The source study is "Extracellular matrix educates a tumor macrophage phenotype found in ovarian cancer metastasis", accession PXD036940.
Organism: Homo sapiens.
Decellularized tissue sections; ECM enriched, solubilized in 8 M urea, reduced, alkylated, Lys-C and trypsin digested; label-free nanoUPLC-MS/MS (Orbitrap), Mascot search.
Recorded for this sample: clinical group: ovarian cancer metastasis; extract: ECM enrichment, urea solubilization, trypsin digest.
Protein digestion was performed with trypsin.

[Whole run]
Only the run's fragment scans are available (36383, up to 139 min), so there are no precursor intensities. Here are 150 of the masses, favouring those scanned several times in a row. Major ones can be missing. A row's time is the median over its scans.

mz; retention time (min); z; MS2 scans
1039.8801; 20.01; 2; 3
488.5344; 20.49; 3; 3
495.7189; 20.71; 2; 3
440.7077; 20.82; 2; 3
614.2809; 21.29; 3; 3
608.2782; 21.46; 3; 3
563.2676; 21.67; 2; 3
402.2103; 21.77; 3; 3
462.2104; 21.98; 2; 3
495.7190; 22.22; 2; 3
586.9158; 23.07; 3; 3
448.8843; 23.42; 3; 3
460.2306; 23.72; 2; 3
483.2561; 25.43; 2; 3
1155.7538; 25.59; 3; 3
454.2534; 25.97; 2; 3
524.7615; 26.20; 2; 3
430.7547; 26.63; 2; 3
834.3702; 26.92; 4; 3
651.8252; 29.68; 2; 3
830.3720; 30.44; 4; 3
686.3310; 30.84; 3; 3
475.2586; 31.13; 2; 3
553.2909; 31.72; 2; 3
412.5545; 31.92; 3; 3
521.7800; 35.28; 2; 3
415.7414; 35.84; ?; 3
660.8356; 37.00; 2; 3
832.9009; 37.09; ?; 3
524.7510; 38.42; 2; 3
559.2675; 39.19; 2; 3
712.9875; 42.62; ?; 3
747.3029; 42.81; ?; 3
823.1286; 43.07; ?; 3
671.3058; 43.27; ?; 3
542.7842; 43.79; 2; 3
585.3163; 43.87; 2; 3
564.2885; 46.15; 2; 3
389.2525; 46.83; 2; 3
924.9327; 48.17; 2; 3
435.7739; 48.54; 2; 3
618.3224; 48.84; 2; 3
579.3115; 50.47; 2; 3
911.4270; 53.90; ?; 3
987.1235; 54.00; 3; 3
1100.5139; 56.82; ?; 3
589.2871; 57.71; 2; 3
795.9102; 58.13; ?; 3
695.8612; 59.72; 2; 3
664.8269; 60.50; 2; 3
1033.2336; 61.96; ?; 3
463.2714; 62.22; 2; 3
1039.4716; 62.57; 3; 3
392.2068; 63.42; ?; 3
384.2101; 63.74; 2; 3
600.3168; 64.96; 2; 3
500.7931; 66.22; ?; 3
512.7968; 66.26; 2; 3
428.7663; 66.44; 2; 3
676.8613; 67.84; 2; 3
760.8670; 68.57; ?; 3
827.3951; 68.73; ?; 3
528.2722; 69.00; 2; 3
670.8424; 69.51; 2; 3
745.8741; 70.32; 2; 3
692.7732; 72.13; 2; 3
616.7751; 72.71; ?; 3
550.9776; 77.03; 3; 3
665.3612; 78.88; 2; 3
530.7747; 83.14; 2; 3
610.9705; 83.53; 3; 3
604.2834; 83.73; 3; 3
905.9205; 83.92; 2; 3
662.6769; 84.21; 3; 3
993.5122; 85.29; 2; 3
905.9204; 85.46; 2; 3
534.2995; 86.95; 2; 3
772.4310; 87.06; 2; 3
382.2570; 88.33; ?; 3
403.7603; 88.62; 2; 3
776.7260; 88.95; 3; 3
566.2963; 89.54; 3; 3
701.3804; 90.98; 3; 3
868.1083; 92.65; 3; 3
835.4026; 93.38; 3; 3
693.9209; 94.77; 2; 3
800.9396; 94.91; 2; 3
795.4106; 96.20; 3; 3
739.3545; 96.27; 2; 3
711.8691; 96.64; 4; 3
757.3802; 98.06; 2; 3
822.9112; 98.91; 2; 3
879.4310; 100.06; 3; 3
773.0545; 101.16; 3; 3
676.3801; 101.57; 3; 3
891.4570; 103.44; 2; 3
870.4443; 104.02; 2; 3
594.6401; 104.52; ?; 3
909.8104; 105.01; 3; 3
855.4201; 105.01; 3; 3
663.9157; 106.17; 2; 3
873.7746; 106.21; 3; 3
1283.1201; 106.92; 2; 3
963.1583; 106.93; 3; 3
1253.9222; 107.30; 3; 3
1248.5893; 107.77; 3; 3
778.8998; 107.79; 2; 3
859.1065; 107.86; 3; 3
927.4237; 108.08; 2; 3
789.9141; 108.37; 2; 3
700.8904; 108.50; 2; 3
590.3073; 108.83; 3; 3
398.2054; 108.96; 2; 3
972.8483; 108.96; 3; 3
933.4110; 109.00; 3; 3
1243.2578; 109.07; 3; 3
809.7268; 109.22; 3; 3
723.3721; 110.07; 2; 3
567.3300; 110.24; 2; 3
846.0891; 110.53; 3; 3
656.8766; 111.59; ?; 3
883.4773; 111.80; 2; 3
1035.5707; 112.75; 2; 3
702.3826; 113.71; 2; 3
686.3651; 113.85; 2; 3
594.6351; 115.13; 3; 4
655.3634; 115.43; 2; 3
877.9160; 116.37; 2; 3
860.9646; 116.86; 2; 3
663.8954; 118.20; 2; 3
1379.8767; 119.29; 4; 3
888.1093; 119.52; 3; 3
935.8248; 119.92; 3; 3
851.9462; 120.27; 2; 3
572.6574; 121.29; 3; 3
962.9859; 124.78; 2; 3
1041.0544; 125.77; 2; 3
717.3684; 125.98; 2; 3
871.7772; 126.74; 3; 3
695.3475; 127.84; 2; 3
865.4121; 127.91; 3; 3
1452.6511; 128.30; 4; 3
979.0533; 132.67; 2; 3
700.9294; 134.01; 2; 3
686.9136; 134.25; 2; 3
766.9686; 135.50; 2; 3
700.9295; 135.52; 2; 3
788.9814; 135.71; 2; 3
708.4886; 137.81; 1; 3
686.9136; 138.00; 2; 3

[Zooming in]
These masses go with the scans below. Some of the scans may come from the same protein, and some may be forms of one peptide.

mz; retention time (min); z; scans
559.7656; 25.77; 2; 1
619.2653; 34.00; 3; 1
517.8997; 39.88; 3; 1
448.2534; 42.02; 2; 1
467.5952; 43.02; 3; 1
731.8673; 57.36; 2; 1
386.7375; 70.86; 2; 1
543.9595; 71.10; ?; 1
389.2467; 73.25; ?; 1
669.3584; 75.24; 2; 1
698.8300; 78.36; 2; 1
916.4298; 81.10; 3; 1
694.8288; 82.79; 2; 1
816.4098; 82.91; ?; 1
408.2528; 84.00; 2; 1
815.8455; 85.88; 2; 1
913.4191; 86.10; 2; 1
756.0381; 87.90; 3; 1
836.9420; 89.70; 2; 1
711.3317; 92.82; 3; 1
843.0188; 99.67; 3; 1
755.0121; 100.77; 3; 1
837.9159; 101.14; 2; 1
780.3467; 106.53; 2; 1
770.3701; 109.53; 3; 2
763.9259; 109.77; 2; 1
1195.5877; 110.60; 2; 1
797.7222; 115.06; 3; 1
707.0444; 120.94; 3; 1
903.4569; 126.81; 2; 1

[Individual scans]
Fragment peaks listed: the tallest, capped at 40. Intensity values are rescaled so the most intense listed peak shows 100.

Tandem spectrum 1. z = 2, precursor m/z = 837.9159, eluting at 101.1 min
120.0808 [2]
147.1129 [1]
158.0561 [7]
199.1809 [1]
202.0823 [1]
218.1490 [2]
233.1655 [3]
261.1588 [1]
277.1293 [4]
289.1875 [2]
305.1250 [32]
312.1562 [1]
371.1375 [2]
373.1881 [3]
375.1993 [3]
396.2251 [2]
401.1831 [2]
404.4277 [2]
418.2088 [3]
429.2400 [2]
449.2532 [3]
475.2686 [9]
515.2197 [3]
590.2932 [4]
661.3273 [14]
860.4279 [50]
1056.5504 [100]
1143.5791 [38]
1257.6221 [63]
Putative peptide: (carb)-NFINSPVAQADWAAK [80%]
Fragment annotation:
- 147.1129: y1+ +K
- 218.1490: y2+ +A
- 289.1875: y3+ +A
- 475.2686: y4+ +W
- 590.2932: y5+ +D
- 661.3273: y6+ +A
- 860.4279: y8+ +AQ
- 1056.5504: y10+ +PV
- 1143.5791: y11+ +S
- 1257.6221: y12+ +N
- 158.0561: b1+ +(carb)-N
- 305.1250: b2+ +F
- 418.2088: b3+ +I
- 401.1831: b3-NH3+
- 515.2197: b4-NH3+
- 277.1293: a2+
- 202.0823: internal NS
- 233.1655: internal FI-CO
- 261.1588: internal FI
- 396.2251: internal PVAQ
- 120.0808: immonium F

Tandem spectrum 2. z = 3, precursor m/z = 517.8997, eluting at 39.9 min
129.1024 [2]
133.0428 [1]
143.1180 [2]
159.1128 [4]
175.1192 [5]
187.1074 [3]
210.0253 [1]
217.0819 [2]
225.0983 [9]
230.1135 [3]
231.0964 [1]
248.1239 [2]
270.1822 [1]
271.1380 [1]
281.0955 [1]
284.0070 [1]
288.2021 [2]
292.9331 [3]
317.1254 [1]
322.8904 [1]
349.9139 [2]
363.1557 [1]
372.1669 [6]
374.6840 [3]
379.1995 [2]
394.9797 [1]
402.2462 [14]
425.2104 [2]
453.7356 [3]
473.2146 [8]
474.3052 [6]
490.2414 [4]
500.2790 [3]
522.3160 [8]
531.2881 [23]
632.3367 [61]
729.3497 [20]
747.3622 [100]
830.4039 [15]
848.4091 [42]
Putative peptide: SHFTC(cam)ATDTENIR [99%]
Fragment annotation:
- 175.1192: y1+ +R
- 288.2021: y2+ +I
- 402.2462: y3+ +N
- 531.2881: y4+ +E
- 632.3367: y5+ +T
- 747.3622: y6+ +D
- 848.4091: y7+ +T
- 225.0983: b2+ +SH
- 372.1669: b3+ +F
- 473.2146: b4+ +T
- 317.1254: b5++ +C(cam)
- 729.3497: y6-H2O+
- 830.4039: y7-H2O+
- 217.0819: internal TD
- 231.0964: internal TE
- 133.0428: immonium C(cam)

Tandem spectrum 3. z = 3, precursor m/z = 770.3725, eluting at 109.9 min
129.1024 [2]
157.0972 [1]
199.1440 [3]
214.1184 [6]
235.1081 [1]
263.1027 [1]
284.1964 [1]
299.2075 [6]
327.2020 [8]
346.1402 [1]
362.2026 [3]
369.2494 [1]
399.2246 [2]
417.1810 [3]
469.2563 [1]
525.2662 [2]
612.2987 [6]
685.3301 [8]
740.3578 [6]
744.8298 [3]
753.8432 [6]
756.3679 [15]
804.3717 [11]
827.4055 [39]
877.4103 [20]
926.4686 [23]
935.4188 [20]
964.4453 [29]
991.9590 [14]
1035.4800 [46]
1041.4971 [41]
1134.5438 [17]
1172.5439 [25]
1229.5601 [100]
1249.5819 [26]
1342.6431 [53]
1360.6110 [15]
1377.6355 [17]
Putative peptide: (carb)-LGILDFTEQDVASHQSYSQK [80%]
Fragment annotation:
- 362.2026: y3+ +SQK
- 525.2662: y4+ +Y
- 612.2987: y5+ +S
- 740.3578: y6+ +Q
- 877.4103: y7+ +H
- 964.4453: y8+ +S
- 1035.4800: y9+ +A
- 1134.5438: y10+ +V
- 1249.5819: y11+ +D
- 1377.6355: y12+ +Q
- 753.8432: y13++ +E
- 804.3717: y14++ +T
- 935.4188: y16++ +DF
- 991.9590: y17++ +L
- 157.0972: b1+ +(carb)-L
- 214.1184: b2+ +G
- 327.2020: b3+ +I
- 1360.6110: y12-NH3+
- 744.8298: y13-H2O++
- 129.1024: a1+
- 299.2075: a3+
- 235.1081: internal DF-CO
- 263.1027: internal DF
- 284.1964: internal GIL
- 399.2246: internal GILD

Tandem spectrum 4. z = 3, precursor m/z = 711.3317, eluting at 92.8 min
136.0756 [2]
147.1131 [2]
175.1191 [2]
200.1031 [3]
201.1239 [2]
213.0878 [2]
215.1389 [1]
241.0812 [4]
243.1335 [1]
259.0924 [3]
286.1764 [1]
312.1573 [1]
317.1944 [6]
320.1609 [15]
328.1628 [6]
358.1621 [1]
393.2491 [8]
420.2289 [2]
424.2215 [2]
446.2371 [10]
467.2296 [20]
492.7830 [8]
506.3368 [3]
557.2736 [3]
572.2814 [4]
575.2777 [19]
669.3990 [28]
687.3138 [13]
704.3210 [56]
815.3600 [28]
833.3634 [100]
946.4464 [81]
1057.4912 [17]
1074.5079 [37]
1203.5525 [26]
Putative peptide: AQQMLDLEEQLEEEEAAR [99%]
Fragment annotation:
- 175.1191: y1+ +R
- 317.1944: y3+ +AA
- 446.2371: y4+ +E
- 575.2777: y5+ +E
- 704.3210: y6+ +E
- 833.3634: y7+ +E
- 946.4464: y8+ +L
- 1074.5079: y9+ +Q
- 1203.5525: y10+ +E
- 200.1031: b2+ +AQ
- 328.1628: b3+ +Q
- 572.2814: b5+ +ML
- 687.3138: b6+ +D
- 557.2736: y5-H2O+
- 815.3600: y7-H2O+
- 1057.4912: y9-NH3+
- 215.1389: internal LE-CO
- 241.0812: internal EE-H2O
- 243.1335: internal LE
- 259.0924: internal EE
- 358.1621: internal DLE

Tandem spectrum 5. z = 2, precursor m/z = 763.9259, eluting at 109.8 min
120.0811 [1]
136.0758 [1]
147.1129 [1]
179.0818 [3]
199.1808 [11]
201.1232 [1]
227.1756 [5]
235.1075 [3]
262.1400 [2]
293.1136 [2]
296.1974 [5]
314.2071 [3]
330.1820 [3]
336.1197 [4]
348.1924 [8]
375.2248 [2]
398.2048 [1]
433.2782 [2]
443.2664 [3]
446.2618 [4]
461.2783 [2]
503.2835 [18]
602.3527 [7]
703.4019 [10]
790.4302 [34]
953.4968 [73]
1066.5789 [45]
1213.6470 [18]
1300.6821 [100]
Putative peptide: LLSFLKDVYVDSK [90%]
Fragment annotation:
- 147.1129: y1+ +K
- 953.4968: y8+
- 1066.5789: y9+ +L
- 1213.6470: y10+ +F
- 1300.6821: y11+ +S
- 227.1756: b2+ +LL
- 314.2071: b3+ +S
- 461.2783: b4+ +F
- 296.1974: b3-H2O+
- 443.2664: b4-H2O+
- 199.1808: a2+
- 433.2782: a4+
- 201.1232: internal LS
- 235.1075: internal SF
- 330.1820: internal LSF-H2O
- 348.1924: internal LSF
- 120.0811: immonium F
- 136.0758: immonium Y

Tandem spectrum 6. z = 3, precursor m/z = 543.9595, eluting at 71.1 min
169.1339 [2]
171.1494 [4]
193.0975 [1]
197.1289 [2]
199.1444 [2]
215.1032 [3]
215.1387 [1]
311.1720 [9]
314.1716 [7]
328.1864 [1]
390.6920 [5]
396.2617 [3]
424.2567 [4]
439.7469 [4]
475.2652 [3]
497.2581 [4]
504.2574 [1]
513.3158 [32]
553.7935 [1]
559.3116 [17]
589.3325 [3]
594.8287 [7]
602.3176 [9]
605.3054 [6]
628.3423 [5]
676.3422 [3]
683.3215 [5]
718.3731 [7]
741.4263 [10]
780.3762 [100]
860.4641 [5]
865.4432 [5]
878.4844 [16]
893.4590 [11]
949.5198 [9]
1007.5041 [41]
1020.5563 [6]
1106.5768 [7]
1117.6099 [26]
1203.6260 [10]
Putative peptide: VDVIPVNLPGEHGQR [99%]
Fragment annotation:
- 497.2581: y4+
- 683.3215: y6+ +GE
- 780.3762: y7+ +P
- 390.6920: y7++
- 893.4590: y8+ +L
- 1007.5041: y9+ +N
- 504.2574: y9++
- 1106.5768: y10+ +V
- 553.7935: y10++
- 1203.6260: y11+ +P
- 602.3176: y11++
- 215.1032: b2+ +VD
- 314.1716: b3+ +V
- 169.1339: internal PV-CO
- 197.1289: internal PV
- 311.1720: internal PVN
- 328.1864: internal DVI
- 424.2567: internal IPVN

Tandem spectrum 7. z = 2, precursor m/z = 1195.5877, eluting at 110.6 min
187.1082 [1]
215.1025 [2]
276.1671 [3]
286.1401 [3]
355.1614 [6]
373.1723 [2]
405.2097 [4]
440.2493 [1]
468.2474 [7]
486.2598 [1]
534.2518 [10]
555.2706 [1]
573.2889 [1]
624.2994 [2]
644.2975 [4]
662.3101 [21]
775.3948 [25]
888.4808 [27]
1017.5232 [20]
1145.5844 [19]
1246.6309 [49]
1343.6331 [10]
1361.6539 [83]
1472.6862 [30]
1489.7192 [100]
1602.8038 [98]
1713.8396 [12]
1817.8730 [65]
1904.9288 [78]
Putative peptide: DVASLSSQLQDTQELLQEETR [99%]
Fragment annotation:
- 276.1671: y2+ +TR
- 405.2097: y3+ +E
- 534.2518: y4+ +E
- 662.3101: y5+ +Q
- 775.3948: y6+ +L
- 888.4808: y7+ +L
- 1017.5232: y8+ +E
- 1145.5844: y9+ +Q
- 1246.6309: y10+ +T
- 1361.6539: y11+ +D
- 1489.7192: y12+ +Q
- 1602.8038: y13+ +L
- 1817.8730: y15+ +SQ
- 1904.9288: y16+ +S
- 215.1025: b2+ +DV
- 286.1401: b3+ +A
- 373.1723: b4+ +S
- 486.2598: b5+ +L
- 573.2889: b6+ +S
- 644.2975: y5-H2O+
- 1343.6331: y11-H2O+
- 1472.6862: y12-NH3+
- 1713.8396: y14-NH3+
- 355.1614: b4-H2O+
- 468.2474: b5-H2O+
- 187.1082: a2+

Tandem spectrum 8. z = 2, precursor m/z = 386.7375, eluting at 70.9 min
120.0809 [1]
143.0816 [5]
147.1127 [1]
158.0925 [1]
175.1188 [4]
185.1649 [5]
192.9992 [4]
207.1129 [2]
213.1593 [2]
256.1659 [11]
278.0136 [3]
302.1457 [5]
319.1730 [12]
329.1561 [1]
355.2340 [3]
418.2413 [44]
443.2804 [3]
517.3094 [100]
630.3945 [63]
Putative peptide: (carb)-VIVVGSR [85%]
Fragment annotation:
- 175.1188: y1+ +R
- 319.1730: y3+ +GS
- 418.2413: y4+ +V
- 517.3094: y5+ +V
- 630.3945: y6+ +I
- 143.0816: b1+ +(carb)-V
- 256.1659: b2+ +I
- 355.2340: b3+ +V
- 158.0925: y1-NH3+
- 302.1457: y3-NH3+
- 185.1649: internal IV-CO
- 213.1593: internal IV

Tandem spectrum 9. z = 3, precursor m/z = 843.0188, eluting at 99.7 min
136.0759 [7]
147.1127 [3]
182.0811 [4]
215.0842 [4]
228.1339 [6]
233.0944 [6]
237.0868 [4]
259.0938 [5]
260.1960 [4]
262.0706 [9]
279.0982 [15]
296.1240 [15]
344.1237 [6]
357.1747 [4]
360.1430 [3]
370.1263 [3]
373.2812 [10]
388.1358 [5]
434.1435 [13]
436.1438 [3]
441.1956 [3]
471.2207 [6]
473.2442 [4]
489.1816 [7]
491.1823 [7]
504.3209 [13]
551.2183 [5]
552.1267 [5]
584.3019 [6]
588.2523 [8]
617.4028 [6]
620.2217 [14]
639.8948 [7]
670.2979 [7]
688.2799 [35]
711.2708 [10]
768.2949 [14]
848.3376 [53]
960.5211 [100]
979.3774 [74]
Putative peptide: MTEEEVEMLVAGHEDSNGC(cam)INY [90%]
Fragment annotation:
- 182.0811: y1+ +Y
- 296.1240: y2+ +N
- 233.0944: b2+ +MT
- 491.1823: b4+ +EE
- 620.2217: b5+ +E
- 848.3376: b7+ +VE
- 979.3774: b8+ +M
- 279.0982: y2-NH3+
- 215.0842: b2-H2O+
- 344.1237: b3-H2O+
- 228.1339: internal IN
- 259.0938: internal EE
- 360.1430: internal TEE
- 370.1263: internal EEE-H2O
- 388.1358: internal EEE
- 473.2442: internal VEML
- 489.1816: internal TEEE
- 136.0759: immonium Y

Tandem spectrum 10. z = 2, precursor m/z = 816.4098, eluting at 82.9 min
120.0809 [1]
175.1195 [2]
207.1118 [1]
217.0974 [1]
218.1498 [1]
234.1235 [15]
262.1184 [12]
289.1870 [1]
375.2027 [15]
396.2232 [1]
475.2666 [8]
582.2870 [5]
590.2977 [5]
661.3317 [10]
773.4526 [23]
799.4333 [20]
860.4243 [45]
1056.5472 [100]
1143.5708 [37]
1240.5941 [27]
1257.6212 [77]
Putative peptide: NFINSPVAQADWAAK [99%]
Fragment annotation:
- 218.1498: y2+ +AK
- 289.1870: y3+ +A
- 475.2666: y4+ +W
- 590.2977: y5+ +D
- 661.3317: y6+ +A
- 860.4243: y8+ +AQ
- 1056.5472: y10+ +PV
- 1143.5708: y11+ +S
- 1257.6212: y12+ +N
- 262.1184: b2+ +NF
- 375.2027: b3+ +I
- 1240.5941: y12-NH3+
- 234.1235: a2+
- 396.2232: internal PVAQ
- 582.2870: internal PVAQAD
- 120.0809: immonium F

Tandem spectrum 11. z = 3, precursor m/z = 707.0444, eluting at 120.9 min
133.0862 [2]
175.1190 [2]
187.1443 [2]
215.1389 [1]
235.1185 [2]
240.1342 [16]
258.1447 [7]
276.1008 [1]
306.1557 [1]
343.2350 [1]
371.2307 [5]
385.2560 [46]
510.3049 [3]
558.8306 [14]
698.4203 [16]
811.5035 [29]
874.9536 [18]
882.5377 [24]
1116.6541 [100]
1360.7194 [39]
Putative peptide: (carb)-TLISGMIDEPHAIVVDPLR [90%]
Fragment annotation:
- 175.1190: y1+ +R
- 385.2560: y3+ +PL
- 698.4203: y6+ +VVD
- 811.5035: y7+ +I
- 882.5377: y8+ +A
- 510.3049: y9++ +H
- 1116.6541: y10+ +P
- 558.8306: y10++
- 1360.7194: y12+ +DE
- 874.9536: y16++
- 258.1447: b2+ +(carb)-TL
- 371.2307: b3+ +I
- 240.1342: b2-H2O+
- 343.2350: a3+
- 235.1185: internal PH
- 276.1008: internal SGM
- 306.1557: internal PHA

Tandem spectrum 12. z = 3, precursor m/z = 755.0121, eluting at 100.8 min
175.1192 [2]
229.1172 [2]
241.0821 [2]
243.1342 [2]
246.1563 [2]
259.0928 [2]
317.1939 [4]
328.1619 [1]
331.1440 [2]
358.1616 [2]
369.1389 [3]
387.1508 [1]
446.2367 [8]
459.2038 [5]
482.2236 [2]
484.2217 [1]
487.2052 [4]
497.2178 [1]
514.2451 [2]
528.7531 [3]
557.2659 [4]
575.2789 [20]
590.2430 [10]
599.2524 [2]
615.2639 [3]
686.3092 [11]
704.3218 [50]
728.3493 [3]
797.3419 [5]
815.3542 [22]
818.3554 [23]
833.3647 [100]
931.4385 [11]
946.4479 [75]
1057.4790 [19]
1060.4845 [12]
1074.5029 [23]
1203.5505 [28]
Compared with scan 4, this peptide measures about 131.04 Da heavier. The peaks in common include scan 4's y3+, y4+, y5+, y6+, y7+, y8+, y9+ and y10+. Shifted by that mass: scan 4's b2+ to 331.1440 (b3+ here), b3+ to 459.2038 (b4+ here), b6+ to 818.3554 (b7+ here).
Putative peptide: MAQQMLDLEEQLEEEEAAR [99%]
Fragment annotation:
- 175.1192: y1+ +R
- 246.1563: y2+ +A
- 317.1939: y3+ +A
- 446.2367: y4+ +E
- 575.2789: y5+ +E
- 704.3218: y6+ +E
- 833.3647: y7+ +E
- 946.4479: y8+ +L
- 1074.5029: y9+ +Q
- 1203.5505: y10+ +E
- 331.1440: b3+ +MAQ
- 459.2038: b4+ +Q
- 590.2430: b5+ +M
- 818.3554: b7+ +LD
- 931.4385: b8+ +L
- 1060.4845: b9+ +E
- 557.2659: y5-H2O+
- 815.3542: y7-H2O+
- 1057.4790: y9-NH3+
- 528.7531: y9-H2O++
- 229.1172: internal LD
- 241.0821: internal EE-H2O
- 243.1342: internal LE
- 259.0928: internal EE
- 328.1619: internal AQQ
- 358.1616: internal DLE
- 369.1389: internal EEQ-H2O
- 387.1508: internal EEQ
- 487.2052: internal DLEE

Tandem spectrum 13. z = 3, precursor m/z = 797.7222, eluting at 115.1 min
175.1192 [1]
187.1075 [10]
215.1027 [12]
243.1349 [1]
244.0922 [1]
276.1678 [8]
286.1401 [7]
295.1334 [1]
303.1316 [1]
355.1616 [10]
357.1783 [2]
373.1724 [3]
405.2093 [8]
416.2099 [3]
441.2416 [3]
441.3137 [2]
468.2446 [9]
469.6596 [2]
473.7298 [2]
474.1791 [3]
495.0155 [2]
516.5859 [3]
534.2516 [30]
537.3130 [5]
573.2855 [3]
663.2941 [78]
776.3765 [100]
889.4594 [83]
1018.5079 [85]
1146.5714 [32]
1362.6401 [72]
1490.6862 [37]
Compared with scan 7, the neutral mass is about 0.98 Da heavier. Shared peaks include that scan's b2+, b3+, b4+, b6+, y2+, y3+ and y4+. Shifted by that mass: scan 7's y5+ to 663.2941, y6+ to 776.3765, y7+ to 889.4594, y8+ to 1018.5079, y9+ to 1146.5714.
Putative peptide: DVASLSSQLQDTQELLQ(deam)EETR [99%]
Fragment annotation:
- 175.1192: y1+ +R
- 276.1678: y2+ +T
- 405.2093: y3+ +E
- 534.2516: y4+ +E
- 663.2941: y5+ +Q(deam)
- 776.3765: y6+ +L
- 889.4594: y7+ +L
- 1018.5079: y8+ +E
- 1146.5714: y9+ +Q
- 1362.6401: y11+ +DT
- 1490.6862: y12+ +Q
- 215.1027: b2+ +DV
- 286.1401: b3+ +A
- 373.1724: b4+ +S
- 573.2855: b6+ +LS
- 355.1616: b4-H2O+
- 468.2446: b5-H2O+
- 187.1075: a2+
- 243.1349: internal EL
- 244.0922: internal QD
- 303.1316: internal SSQ
- 357.1783: internal LQD

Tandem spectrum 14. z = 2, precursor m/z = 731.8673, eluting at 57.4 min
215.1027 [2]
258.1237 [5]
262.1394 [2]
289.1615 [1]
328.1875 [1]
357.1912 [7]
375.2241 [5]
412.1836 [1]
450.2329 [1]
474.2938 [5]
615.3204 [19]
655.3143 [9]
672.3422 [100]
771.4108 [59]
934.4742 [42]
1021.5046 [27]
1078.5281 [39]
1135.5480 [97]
Putative peptide: VDLGGSYVGPTQNR [99%]
Fragment annotation:
- 289.1615: y2+ +NR
- 615.3204: y5+ +PTQ
- 672.3422: y6+ +G
- 771.4108: y7+ +V
- 934.4742: y8+ +Y
- 1021.5046: y9+ +S
- 1078.5281: y10+ +G
- 1135.5480: y11+ +G
- 215.1027: b2+ +VD
- 328.1875: b3+ +L
- 655.3143: y6-NH3+

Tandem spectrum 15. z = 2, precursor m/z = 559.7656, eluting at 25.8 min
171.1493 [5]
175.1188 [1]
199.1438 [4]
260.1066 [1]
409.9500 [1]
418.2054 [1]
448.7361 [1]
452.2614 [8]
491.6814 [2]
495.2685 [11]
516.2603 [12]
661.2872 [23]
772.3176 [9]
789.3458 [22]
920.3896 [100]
Putative peptide: VVMQNENER [99%]
Fragment annotation:
- 175.1188: y1+ +R
- 418.2054: y3+ +NE
- 661.2872: y5+ +NE
- 789.3458: y6+ +Q
- 920.3896: y7+ +M
- 199.1438: b2+ +VV
- 772.3176: y6-NH3+
- 171.1493: a2+
- 260.1066: internal MQ

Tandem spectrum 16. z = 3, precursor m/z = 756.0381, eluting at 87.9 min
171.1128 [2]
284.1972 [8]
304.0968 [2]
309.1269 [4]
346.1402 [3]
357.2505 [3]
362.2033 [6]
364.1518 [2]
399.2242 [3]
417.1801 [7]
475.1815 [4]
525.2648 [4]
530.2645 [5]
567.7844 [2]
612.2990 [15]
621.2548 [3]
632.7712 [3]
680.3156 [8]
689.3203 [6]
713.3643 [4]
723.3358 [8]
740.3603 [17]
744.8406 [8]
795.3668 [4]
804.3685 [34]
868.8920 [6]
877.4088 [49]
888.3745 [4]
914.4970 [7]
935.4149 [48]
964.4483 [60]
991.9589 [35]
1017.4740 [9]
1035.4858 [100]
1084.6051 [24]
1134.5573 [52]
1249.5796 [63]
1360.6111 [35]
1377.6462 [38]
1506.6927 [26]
Putative peptide: LGILDFTEQDVASHQSYSQK [99%]
Fragment annotation:
- 362.2033: y3+ +SQK
- 525.2648: y4+ +Y
- 612.2990: y5+ +S
- 740.3603: y6+ +Q
- 877.4088: y7+ +H
- 964.4483: y8+ +S
- 1035.4858: y9+ +A
- 1134.5573: y10+ +V
- 567.7844: y10++
- 1249.5796: y11+ +D
- 1377.6462: y12+ +Q
- 689.3203: y12++
- 1506.6927: y13+ +E
- 804.3685: y14++ +T
- 935.4149: y16++ +DF
- 991.9589: y17++ +L
- 171.1128: b2+ +LG
- 284.1972: b3+ +I
- 723.3358: y6-NH3+
- 1017.4740: y9-H2O+
- 1360.6111: y12-NH3+
- 680.3156: y12-H2O++
- 744.8406: y13-H2O++
- 795.3668: y14-H2O++
- 868.8920: y15-H2O++
- 346.1402: internal DFT-H2O
- 364.1518: internal DFT
- 399.2242: internal GILD

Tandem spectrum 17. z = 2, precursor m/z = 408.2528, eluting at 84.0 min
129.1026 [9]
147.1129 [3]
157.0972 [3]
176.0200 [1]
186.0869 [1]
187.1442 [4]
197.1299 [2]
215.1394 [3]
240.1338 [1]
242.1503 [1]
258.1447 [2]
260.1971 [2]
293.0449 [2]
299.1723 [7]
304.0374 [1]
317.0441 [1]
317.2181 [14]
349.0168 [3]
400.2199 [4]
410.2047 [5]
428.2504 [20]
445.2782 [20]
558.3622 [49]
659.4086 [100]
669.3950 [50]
Putative peptide: (carb)-LTIQGLK [85%]
Fragment annotation:
- 147.1129: y1+ +K
- 260.1971: y2+ +L
- 317.2181: y3+ +G
- 445.2782: y4+ +Q
- 558.3622: y5+ +I
- 659.4086: y6+ +T
- 157.0972: b1+ +(carb)-L
- 258.1447: b2+ +T
- 669.3950: b6+
- 428.2504: y4-NH3+
- 240.1338: b2-H2O+
- 129.1026: a1+
- 186.0869: internal QG
- 187.1442: internal TI-CO
- 197.1299: internal TI-H2O
- 215.1394: internal TI
- 242.1503: internal IQ
- 299.1723: internal IQG
- 400.2199: internal TIQG

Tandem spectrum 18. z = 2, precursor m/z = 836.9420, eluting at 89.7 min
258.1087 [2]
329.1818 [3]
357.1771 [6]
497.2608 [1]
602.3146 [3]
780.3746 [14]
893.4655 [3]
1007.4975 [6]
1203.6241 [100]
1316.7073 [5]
Compared with scan 6, this peptide measures about 43.01 Da heavier. The peaks in common include scan 6's y4+, y7+, y8+, y9+, y11+ and y11++. Moved by the same mass: scan 6's b2+ to 258.1087, b3+ to 357.1771.
Putative peptide: (carb)-VDVIPVNLPGEHGQR [85%]
Fragment annotation:
- 497.2608: y4+
- 780.3746: y7+ +PGE
- 893.4655: y8+ +L
- 1007.4975: y9+ +N
- 1203.6241: y11+ +PV
- 602.3146: y11++
- 1316.7073: y12+ +I
- 258.1087: b2+ +(carb)-VD
- 357.1771: b3+ +V
- 329.1818: a3+

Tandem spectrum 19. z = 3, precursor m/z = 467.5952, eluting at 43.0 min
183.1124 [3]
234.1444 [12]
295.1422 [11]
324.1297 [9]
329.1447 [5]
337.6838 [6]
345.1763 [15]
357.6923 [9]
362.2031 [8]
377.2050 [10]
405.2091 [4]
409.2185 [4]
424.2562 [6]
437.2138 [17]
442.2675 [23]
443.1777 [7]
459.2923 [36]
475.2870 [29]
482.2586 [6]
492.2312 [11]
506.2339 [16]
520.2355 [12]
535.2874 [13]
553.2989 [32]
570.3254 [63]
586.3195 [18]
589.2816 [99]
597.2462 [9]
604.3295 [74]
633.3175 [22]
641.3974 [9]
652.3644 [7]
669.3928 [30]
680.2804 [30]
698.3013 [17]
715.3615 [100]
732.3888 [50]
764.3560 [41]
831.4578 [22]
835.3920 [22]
Putative peptide: KLEAQVQELQSK [99%]
Fragment annotation:
- 234.1444: y2+ +SK
- 362.2031: y3+ +Q
- 475.2870: y4+ +L
- 604.3295: y5+ +E
- 732.3888: y6+ +Q
- 831.4578: y7+ +V
- 442.2675: b4+
- 570.3254: b5+ +Q
- 669.3928: b6+ +V
- 345.1763: y3-NH3+
- 586.3195: y5-H2O+
- 715.3615: y6-NH3+
- 357.6923: y6-H2O++
- 424.2562: b4-H2O+
- 553.2989: b5-NH3+
- 652.3644: b6-NH3+
- 641.3974: a6+
- 329.1447: internal EAQ

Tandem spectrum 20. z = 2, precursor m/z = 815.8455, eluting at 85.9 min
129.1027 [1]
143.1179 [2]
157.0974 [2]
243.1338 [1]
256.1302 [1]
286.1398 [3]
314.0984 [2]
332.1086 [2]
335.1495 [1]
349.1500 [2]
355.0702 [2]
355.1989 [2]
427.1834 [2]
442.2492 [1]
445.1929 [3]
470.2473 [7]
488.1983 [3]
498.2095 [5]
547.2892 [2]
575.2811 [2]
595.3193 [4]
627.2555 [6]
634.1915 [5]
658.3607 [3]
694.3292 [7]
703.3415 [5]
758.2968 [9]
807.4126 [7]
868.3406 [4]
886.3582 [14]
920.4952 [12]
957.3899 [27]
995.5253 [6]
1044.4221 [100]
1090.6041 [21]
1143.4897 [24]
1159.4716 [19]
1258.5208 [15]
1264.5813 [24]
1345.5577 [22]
Putative peptide: (carb)-LESDVSAQMEYC(cam)R [90%]
Fragment annotation:
- 335.1495: y2+ +C(cam)R
- 498.2095: y3+ +Y
- 627.2555: y4+ +E
- 758.2968: y5+ +M
- 886.3582: y6+ +Q
- 957.3899: y7+ +A
- 1044.4221: y8+ +S
- 1143.4897: y9+ +V
- 1258.5208: y10+ +D
- 1345.5577: y11+ +S
- 157.0974: b1+ +(carb)-L
- 286.1398: b2+ +E
- 488.1983: b4+ +SD
- 868.3406: y6-H2O+
- 129.1027: a1+
- 314.0984: internal ESD-H2O
- 332.1086: internal ESD

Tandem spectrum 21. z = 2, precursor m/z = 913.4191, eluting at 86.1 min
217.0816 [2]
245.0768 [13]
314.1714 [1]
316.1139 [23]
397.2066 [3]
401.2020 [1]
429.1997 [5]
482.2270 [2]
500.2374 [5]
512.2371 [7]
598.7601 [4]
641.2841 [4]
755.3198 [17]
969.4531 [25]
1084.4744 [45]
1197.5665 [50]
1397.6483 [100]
Putative peptide: DEAIAELDTLNEDSYK [99%]
Fragment annotation:
- 397.2066: y3+ +SYK
- 512.2371: y4+ +D
- 641.2841: y5+ +E
- 755.3198: y6+ +N
- 969.4531: y8+ +TL
- 1084.4744: y9+ +D
- 1197.5665: y10+ +L
- 1397.6483: y12+ +AE
- 245.0768: b2+ +DE
- 316.1139: b3+ +A
- 429.1997: b4+ +I
- 500.2374: b5+ +A
- 482.2270: b5-H2O+
- 217.0816: a2+
- 401.2020: a4+
- 314.1714: internal EAI

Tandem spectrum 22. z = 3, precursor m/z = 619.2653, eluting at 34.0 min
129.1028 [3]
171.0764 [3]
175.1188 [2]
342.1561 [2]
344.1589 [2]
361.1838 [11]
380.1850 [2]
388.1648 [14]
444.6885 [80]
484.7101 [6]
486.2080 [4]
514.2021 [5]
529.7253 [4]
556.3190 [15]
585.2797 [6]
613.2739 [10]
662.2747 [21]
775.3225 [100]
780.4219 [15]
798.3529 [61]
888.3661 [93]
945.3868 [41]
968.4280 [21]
Putative peptide: GDFGHVGQP(ox)GP(ox)P(ox)GEDGER [90%]
Fragment annotation:
- 175.1188: y1+ +R
- 361.1838: y3+ +GE
- 662.2747: y6+ +GED
- 775.3225: y7+ +P(ox)
- 388.1648: y7++
- 888.3661: y8+ +P(ox)
- 444.6885: y8++
- 945.3868: y9+ +G
- 529.7253: y10++ +P(ox)
- 514.2021: b5+
- 613.2739: b6+ +V
- 798.3529: b8+ +GQ
- 968.4280: b10+ +P(ox)G
- 484.7101: b10++
- 344.1589: y3-NH3+
- 486.2080: a5+
- 585.2797: a6+
- 171.0764: internal P(ox)G
- 342.1561: internal FGH

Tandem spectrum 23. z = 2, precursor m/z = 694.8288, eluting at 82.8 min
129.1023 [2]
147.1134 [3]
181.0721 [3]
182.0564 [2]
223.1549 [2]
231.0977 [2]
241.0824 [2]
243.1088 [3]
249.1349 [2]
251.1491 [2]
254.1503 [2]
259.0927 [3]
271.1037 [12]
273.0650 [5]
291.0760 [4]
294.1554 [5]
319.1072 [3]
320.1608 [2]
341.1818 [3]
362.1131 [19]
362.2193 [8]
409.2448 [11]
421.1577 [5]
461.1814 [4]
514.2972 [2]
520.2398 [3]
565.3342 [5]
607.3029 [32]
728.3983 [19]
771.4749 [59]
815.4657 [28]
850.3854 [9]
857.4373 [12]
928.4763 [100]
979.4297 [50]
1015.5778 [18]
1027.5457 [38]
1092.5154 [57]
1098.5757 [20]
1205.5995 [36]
Putative peptide: (carb)-SC(cam)AVAEYGVYVK [90%]
Fragment annotation:
- 147.1134: y1+ +K
- 409.2448: y3+ +YV
- 565.3342: y5+ +GV
- 728.3983: y6+ +Y
- 857.4373: y7+ +E
- 928.4763: y8+ +A
- 1027.5457: y9+ +V
- 1098.5757: y10+ +A
- 291.0760: b2+ +(carb)-SC(cam)
- 362.1131: b3+ +A
- 461.1814: b4+ +V
- 129.1023: y1-H2O+
- 273.0650: b2-H2O+
- 320.1608: internal YGV

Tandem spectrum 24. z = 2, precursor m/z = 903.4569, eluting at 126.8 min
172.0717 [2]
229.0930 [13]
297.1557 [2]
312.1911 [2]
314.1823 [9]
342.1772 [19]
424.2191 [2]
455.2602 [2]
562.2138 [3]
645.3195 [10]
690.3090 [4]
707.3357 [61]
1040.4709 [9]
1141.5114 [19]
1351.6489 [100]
Putative peptide: (carb)-QGLLPLTFADPADYNK [90%]
Fragment annotation:
- 424.2191: y3+ +YNK
- 707.3357: y6+ +PAD
- 1040.4709: y9+ +FAD
- 1141.5114: y10+ +T
- 1351.6489: y12+ +PL
- 172.0717: b1+ +(carb)-Q
- 229.0930: b2+ +G
- 342.1772: b3+ +L
- 455.2602: b4+ +L
- 690.3090: y6-NH3+
- 314.1823: a3+
- 312.1911: internal PLT
- 645.3195: internal PLTFAD

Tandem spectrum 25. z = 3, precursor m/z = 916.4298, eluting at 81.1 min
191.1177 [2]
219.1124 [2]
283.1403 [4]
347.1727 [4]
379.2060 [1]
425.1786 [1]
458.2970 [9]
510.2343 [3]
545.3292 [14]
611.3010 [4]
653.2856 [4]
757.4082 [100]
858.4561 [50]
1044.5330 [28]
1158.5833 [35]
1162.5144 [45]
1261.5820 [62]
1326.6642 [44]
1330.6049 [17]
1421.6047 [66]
Putative peptide: AFQYVETHGEVC(cam)PANWTPDSPTIK [99%]
Fragment annotation:
- 458.2970: y4+
- 545.3292: y5+ +S
- 757.4082: y7+ +PD
- 379.2060: y7++
- 858.4561: y8+ +T
- 1044.5330: y9+ +W
- 1158.5833: y10+ +N
- 1326.6642: y12+ +PA
- 219.1124: b2+ +AF
- 347.1727: b3+ +Q
- 510.2343: b4+ +Y
- 1162.5144: b10+
- 1261.5820: b11+ +V
- 1421.6047: b12+ +C(cam)
- 191.1177: a2+
- 283.1403: internal PAN
- 425.1786: internal ETHG
- 611.3010: internal PDSPTI

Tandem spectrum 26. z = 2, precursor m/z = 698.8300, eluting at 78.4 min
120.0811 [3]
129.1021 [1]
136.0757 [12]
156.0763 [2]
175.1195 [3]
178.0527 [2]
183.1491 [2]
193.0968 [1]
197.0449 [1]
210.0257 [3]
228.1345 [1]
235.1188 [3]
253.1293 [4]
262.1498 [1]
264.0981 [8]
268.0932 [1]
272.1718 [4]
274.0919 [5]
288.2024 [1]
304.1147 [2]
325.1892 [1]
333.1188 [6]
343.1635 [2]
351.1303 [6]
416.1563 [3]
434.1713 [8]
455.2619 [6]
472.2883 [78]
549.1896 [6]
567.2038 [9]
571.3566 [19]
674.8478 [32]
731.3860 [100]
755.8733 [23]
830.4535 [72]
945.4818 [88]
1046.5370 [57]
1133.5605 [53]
Putative peptide: (carb)-GYSTDVC(cam)VPISR [85%]
Fragment annotation:
- 175.1195: y1+ +R
- 262.1498: y2+ +S
- 472.2883: y4+ +PI
- 571.3566: y5+ +V
- 731.3860: y6+ +C(cam)
- 830.4535: y7+ +V
- 945.4818: y8+ +D
- 1046.5370: y9+ +T
- 1133.5605: y10+ +S
- 264.0981: b2+ +(carb)-GY
- 351.1303: b3+ +S
- 567.2038: b5+ +TD
- 455.2619: y4-NH3+
- 333.1188: b3-H2O+
- 434.1713: b4-H2O+
- 549.1896: b5-H2O+
- 304.1147: internal STD
- 136.0757: immonium Y

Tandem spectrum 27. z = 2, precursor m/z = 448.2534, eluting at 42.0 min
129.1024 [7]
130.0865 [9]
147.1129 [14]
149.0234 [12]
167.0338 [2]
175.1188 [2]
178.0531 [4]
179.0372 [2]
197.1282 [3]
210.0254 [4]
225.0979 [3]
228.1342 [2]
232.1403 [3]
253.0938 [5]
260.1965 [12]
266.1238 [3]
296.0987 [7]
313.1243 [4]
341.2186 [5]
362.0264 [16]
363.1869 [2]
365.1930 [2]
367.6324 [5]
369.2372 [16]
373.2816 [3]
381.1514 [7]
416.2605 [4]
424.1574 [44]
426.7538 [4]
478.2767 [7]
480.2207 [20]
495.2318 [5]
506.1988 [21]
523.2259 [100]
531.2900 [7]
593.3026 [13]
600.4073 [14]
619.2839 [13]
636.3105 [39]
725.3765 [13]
Putative peptide: (carb)-DHQVLIK [90%]
Fragment annotation:
- 147.1129: y1+ +K
- 260.1965: y2+ +I
- 373.2816: y3+ +L
- 600.4073: y5+ +QV
- 369.2372: y6++ +H
- 296.0987: b2+ +(carb)-DH
- 424.1574: b3+ +Q
- 523.2259: b4+ +V
- 636.3105: b5+ +L
- 129.1024: y1-H2O+
- 130.0865: y1-NH3+
- 506.1988: b4-NH3+
- 619.2839: b5-NH3+
- 495.2318: a4+
- 228.1342: internal QV
- 266.1238: internal HQ
- 341.2186: internal QVL
- 365.1930: internal HQV
- 478.2767: internal HQVL

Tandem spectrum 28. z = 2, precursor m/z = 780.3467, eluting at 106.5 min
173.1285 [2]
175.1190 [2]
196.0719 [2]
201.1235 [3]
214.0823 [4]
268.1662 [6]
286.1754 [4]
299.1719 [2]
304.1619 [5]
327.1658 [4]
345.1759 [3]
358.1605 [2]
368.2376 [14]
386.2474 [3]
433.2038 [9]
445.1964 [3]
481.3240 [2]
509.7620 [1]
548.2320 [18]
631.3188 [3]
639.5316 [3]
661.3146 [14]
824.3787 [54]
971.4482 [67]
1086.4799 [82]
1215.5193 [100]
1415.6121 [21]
Putative peptide: (carb)-TSLEDFYLDEER [85%]
Fragment annotation:
- 175.1190: y1+ +R
- 304.1619: y2+ +E
- 433.2038: y3+ +E
- 548.2320: y4+ +D
- 661.3146: y5+ +L
- 824.3787: y6+ +Y
- 971.4482: y7+ +F
- 1086.4799: y8+ +D
- 1215.5193: y9+ +E
- 345.1759: b3+ +(carb)-TSL
- 214.0823: b2-H2O+
- 327.1658: b3-H2O+
- 173.1285: internal SL-CO
- 201.1235: internal SL
- 358.1605: internal LED
- 445.1964: internal SLED

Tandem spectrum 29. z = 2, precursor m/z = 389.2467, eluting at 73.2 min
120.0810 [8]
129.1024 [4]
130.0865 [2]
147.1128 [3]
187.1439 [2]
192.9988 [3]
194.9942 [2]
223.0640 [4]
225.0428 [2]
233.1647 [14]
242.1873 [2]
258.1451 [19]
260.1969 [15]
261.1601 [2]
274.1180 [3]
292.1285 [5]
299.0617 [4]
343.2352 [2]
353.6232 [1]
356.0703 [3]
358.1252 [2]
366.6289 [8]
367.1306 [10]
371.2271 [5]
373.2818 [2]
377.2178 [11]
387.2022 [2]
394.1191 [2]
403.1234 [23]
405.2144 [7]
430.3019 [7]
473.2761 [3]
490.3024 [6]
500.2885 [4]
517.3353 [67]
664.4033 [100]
Putative peptide: IFSGLLK [50%] / LFSGILK [50%]
Mass alone cannot separate the I and L versions.
Fragment annotation, assuming the first:
- 147.1128: y1+ +K
- 260.1969: y2+ +L
- 373.2818: y3+ +L
- 430.3019: y4+ +G
- 517.3353: y5+ +S
- 664.4033: y6+ +F
- 261.1601: b2+ +IF
- 405.2144: b4+ +SG
- 129.1024: y1-H2O+
- 130.0865: y1-NH3+
- 242.1873: y2-H2O+
- 387.2022: b4-H2O+
- 500.2885: b5-H2O+
- 233.1647: a2+
- 377.2178: a4+
- 258.1451: internal SGL
- 274.1180: internal FSG-H2O
- 292.1285: internal FSG
- 371.2271: internal SGLL
- 120.0810: immonium F

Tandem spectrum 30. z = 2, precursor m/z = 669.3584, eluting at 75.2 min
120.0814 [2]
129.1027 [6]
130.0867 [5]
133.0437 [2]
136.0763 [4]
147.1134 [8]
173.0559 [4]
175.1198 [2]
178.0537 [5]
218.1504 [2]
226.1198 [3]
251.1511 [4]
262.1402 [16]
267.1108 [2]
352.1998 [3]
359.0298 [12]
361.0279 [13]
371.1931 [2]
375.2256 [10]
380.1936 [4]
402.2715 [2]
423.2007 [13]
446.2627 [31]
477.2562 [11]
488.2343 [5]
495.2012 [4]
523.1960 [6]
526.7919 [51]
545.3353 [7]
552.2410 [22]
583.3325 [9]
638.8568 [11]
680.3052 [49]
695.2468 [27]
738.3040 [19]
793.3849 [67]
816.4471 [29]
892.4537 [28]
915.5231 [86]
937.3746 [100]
Putative peptide: (carb)-ELHEQLVALDK [90%]
Fragment annotation:
- 147.1134: y1+ +K
- 262.1402: y2+ +D
- 375.2256: y3+ +L
- 446.2627: y4+ +A
- 545.3353: y5+ +V
- 915.5231: y8+ +EQL
- 526.7919: y9++ +H
- 583.3325: y10++ +L
- 173.0559: b1+ +(carb)-E
- 423.2007: b3+ +LH
- 552.2410: b4+ +E
- 680.3052: b5+ +Q
- 793.3849: b6+ +L
- 892.4537: b7+ +V
- 129.1027: y1-H2O+
- 130.0867: y1-NH3+
- 251.1511: internal LH
- 267.1108: internal HE
- 371.1931: internal EQL
- 380.1936: internal LHE

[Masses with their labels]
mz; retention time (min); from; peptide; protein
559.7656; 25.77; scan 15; VVMQNENER; MYO1F
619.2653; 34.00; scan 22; GDFGHVGQP(ox)GP(ox)P(ox)GEDGER; COL5A3
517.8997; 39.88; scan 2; SHFTC(cam)ATDTENIR; GNAQ (or a close relative)
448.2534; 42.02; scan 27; (carb)-DHQVLIK; CRYZ
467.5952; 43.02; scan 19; KLEAQVQELQSK; MYH11
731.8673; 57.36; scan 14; VDLGGSYVGPTQNR; MAOB
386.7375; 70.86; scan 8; (carb)-VIVVGSR; CRYZ
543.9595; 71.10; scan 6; VDVIPVNLPGEHGQR; FN1
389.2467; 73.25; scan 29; IFSGLLK (I or L uncertain); PRKDC (or a close relative)
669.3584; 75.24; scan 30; (carb)-ELHEQLVALDK; CPT2
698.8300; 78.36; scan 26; (carb)-GYSTDVC(cam)VPISR; LDHD
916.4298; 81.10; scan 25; AFQYVETHGEVC(cam)PANWTPDSPTIK; PRDX3
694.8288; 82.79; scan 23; (carb)-SC(cam)AVAEYGVYVK; HP (or a close relative)
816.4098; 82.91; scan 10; NFINSPVAQADWAAK; MYH11
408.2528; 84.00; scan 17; (carb)-LTIQGLK; ACO2 (or a close relative)
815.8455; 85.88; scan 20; (carb)-LESDVSAQMEYC(cam)R; FGB
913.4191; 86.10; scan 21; DEAIAELDTLNEDSYK; YWHAQ
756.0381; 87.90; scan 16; LGILDFTEQDVASHQSYSQK; CD34
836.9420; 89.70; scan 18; (carb)-VDVIPVNLPGEHGQR; FN1
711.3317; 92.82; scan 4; AQQMLDLEEQLEEEEAAR; MYH11
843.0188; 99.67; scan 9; MTEEEVEMLVAGHEDSNGC(cam)INY; MYL6
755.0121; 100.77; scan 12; MAQQMLDLEEQLEEEEAAR; MYH11
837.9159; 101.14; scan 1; (carb)-NFINSPVAQADWAAK (uncertain); MYH11, if the peptide is right
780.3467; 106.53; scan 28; (carb)-TSLEDFYLDEER; SERPINF1
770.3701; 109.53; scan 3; (carb)-LGILDFTEQDVASHQSYSQK (uncertain); CD34, if the peptide is right
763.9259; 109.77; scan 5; LLSFLKDVYVDSK; NDUFAF4
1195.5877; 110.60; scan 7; DVASLSSQLQDTQELLQEETR; MYH11
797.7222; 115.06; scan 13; DVASLSSQLQDTQELLQ(deam)EETR; MYH11
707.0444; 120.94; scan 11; (carb)-TLISGMIDEPHAIVVDPLR; LRP1
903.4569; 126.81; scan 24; (carb)-QGLLPLTFADPADYNK; ACO2

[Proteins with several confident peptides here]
- Scans 4, 7, 10, 12, 13 and 19: 5 peptides of Myosin-11 (MYH11, P35749). These scans cover residues 19-33, 948-966, 1256-1267 and 1309-1329 of its 1972 residues. Scan 1 may belong here too.
- Scans 8 and 27: 2 peptides of Quinone oxidoreductase (CRYZ, Q08257). These scans cover residues 35-41 and 243-249 of its 329 residues.
- Scans 17 and 24: 2 peptides of Aconitate hydratase, mitochondrial (ACO2, Q99798). These scans cover residues 702-717 and 724-730 of its 780 residues. 1 of the peptides could also come from a close relative.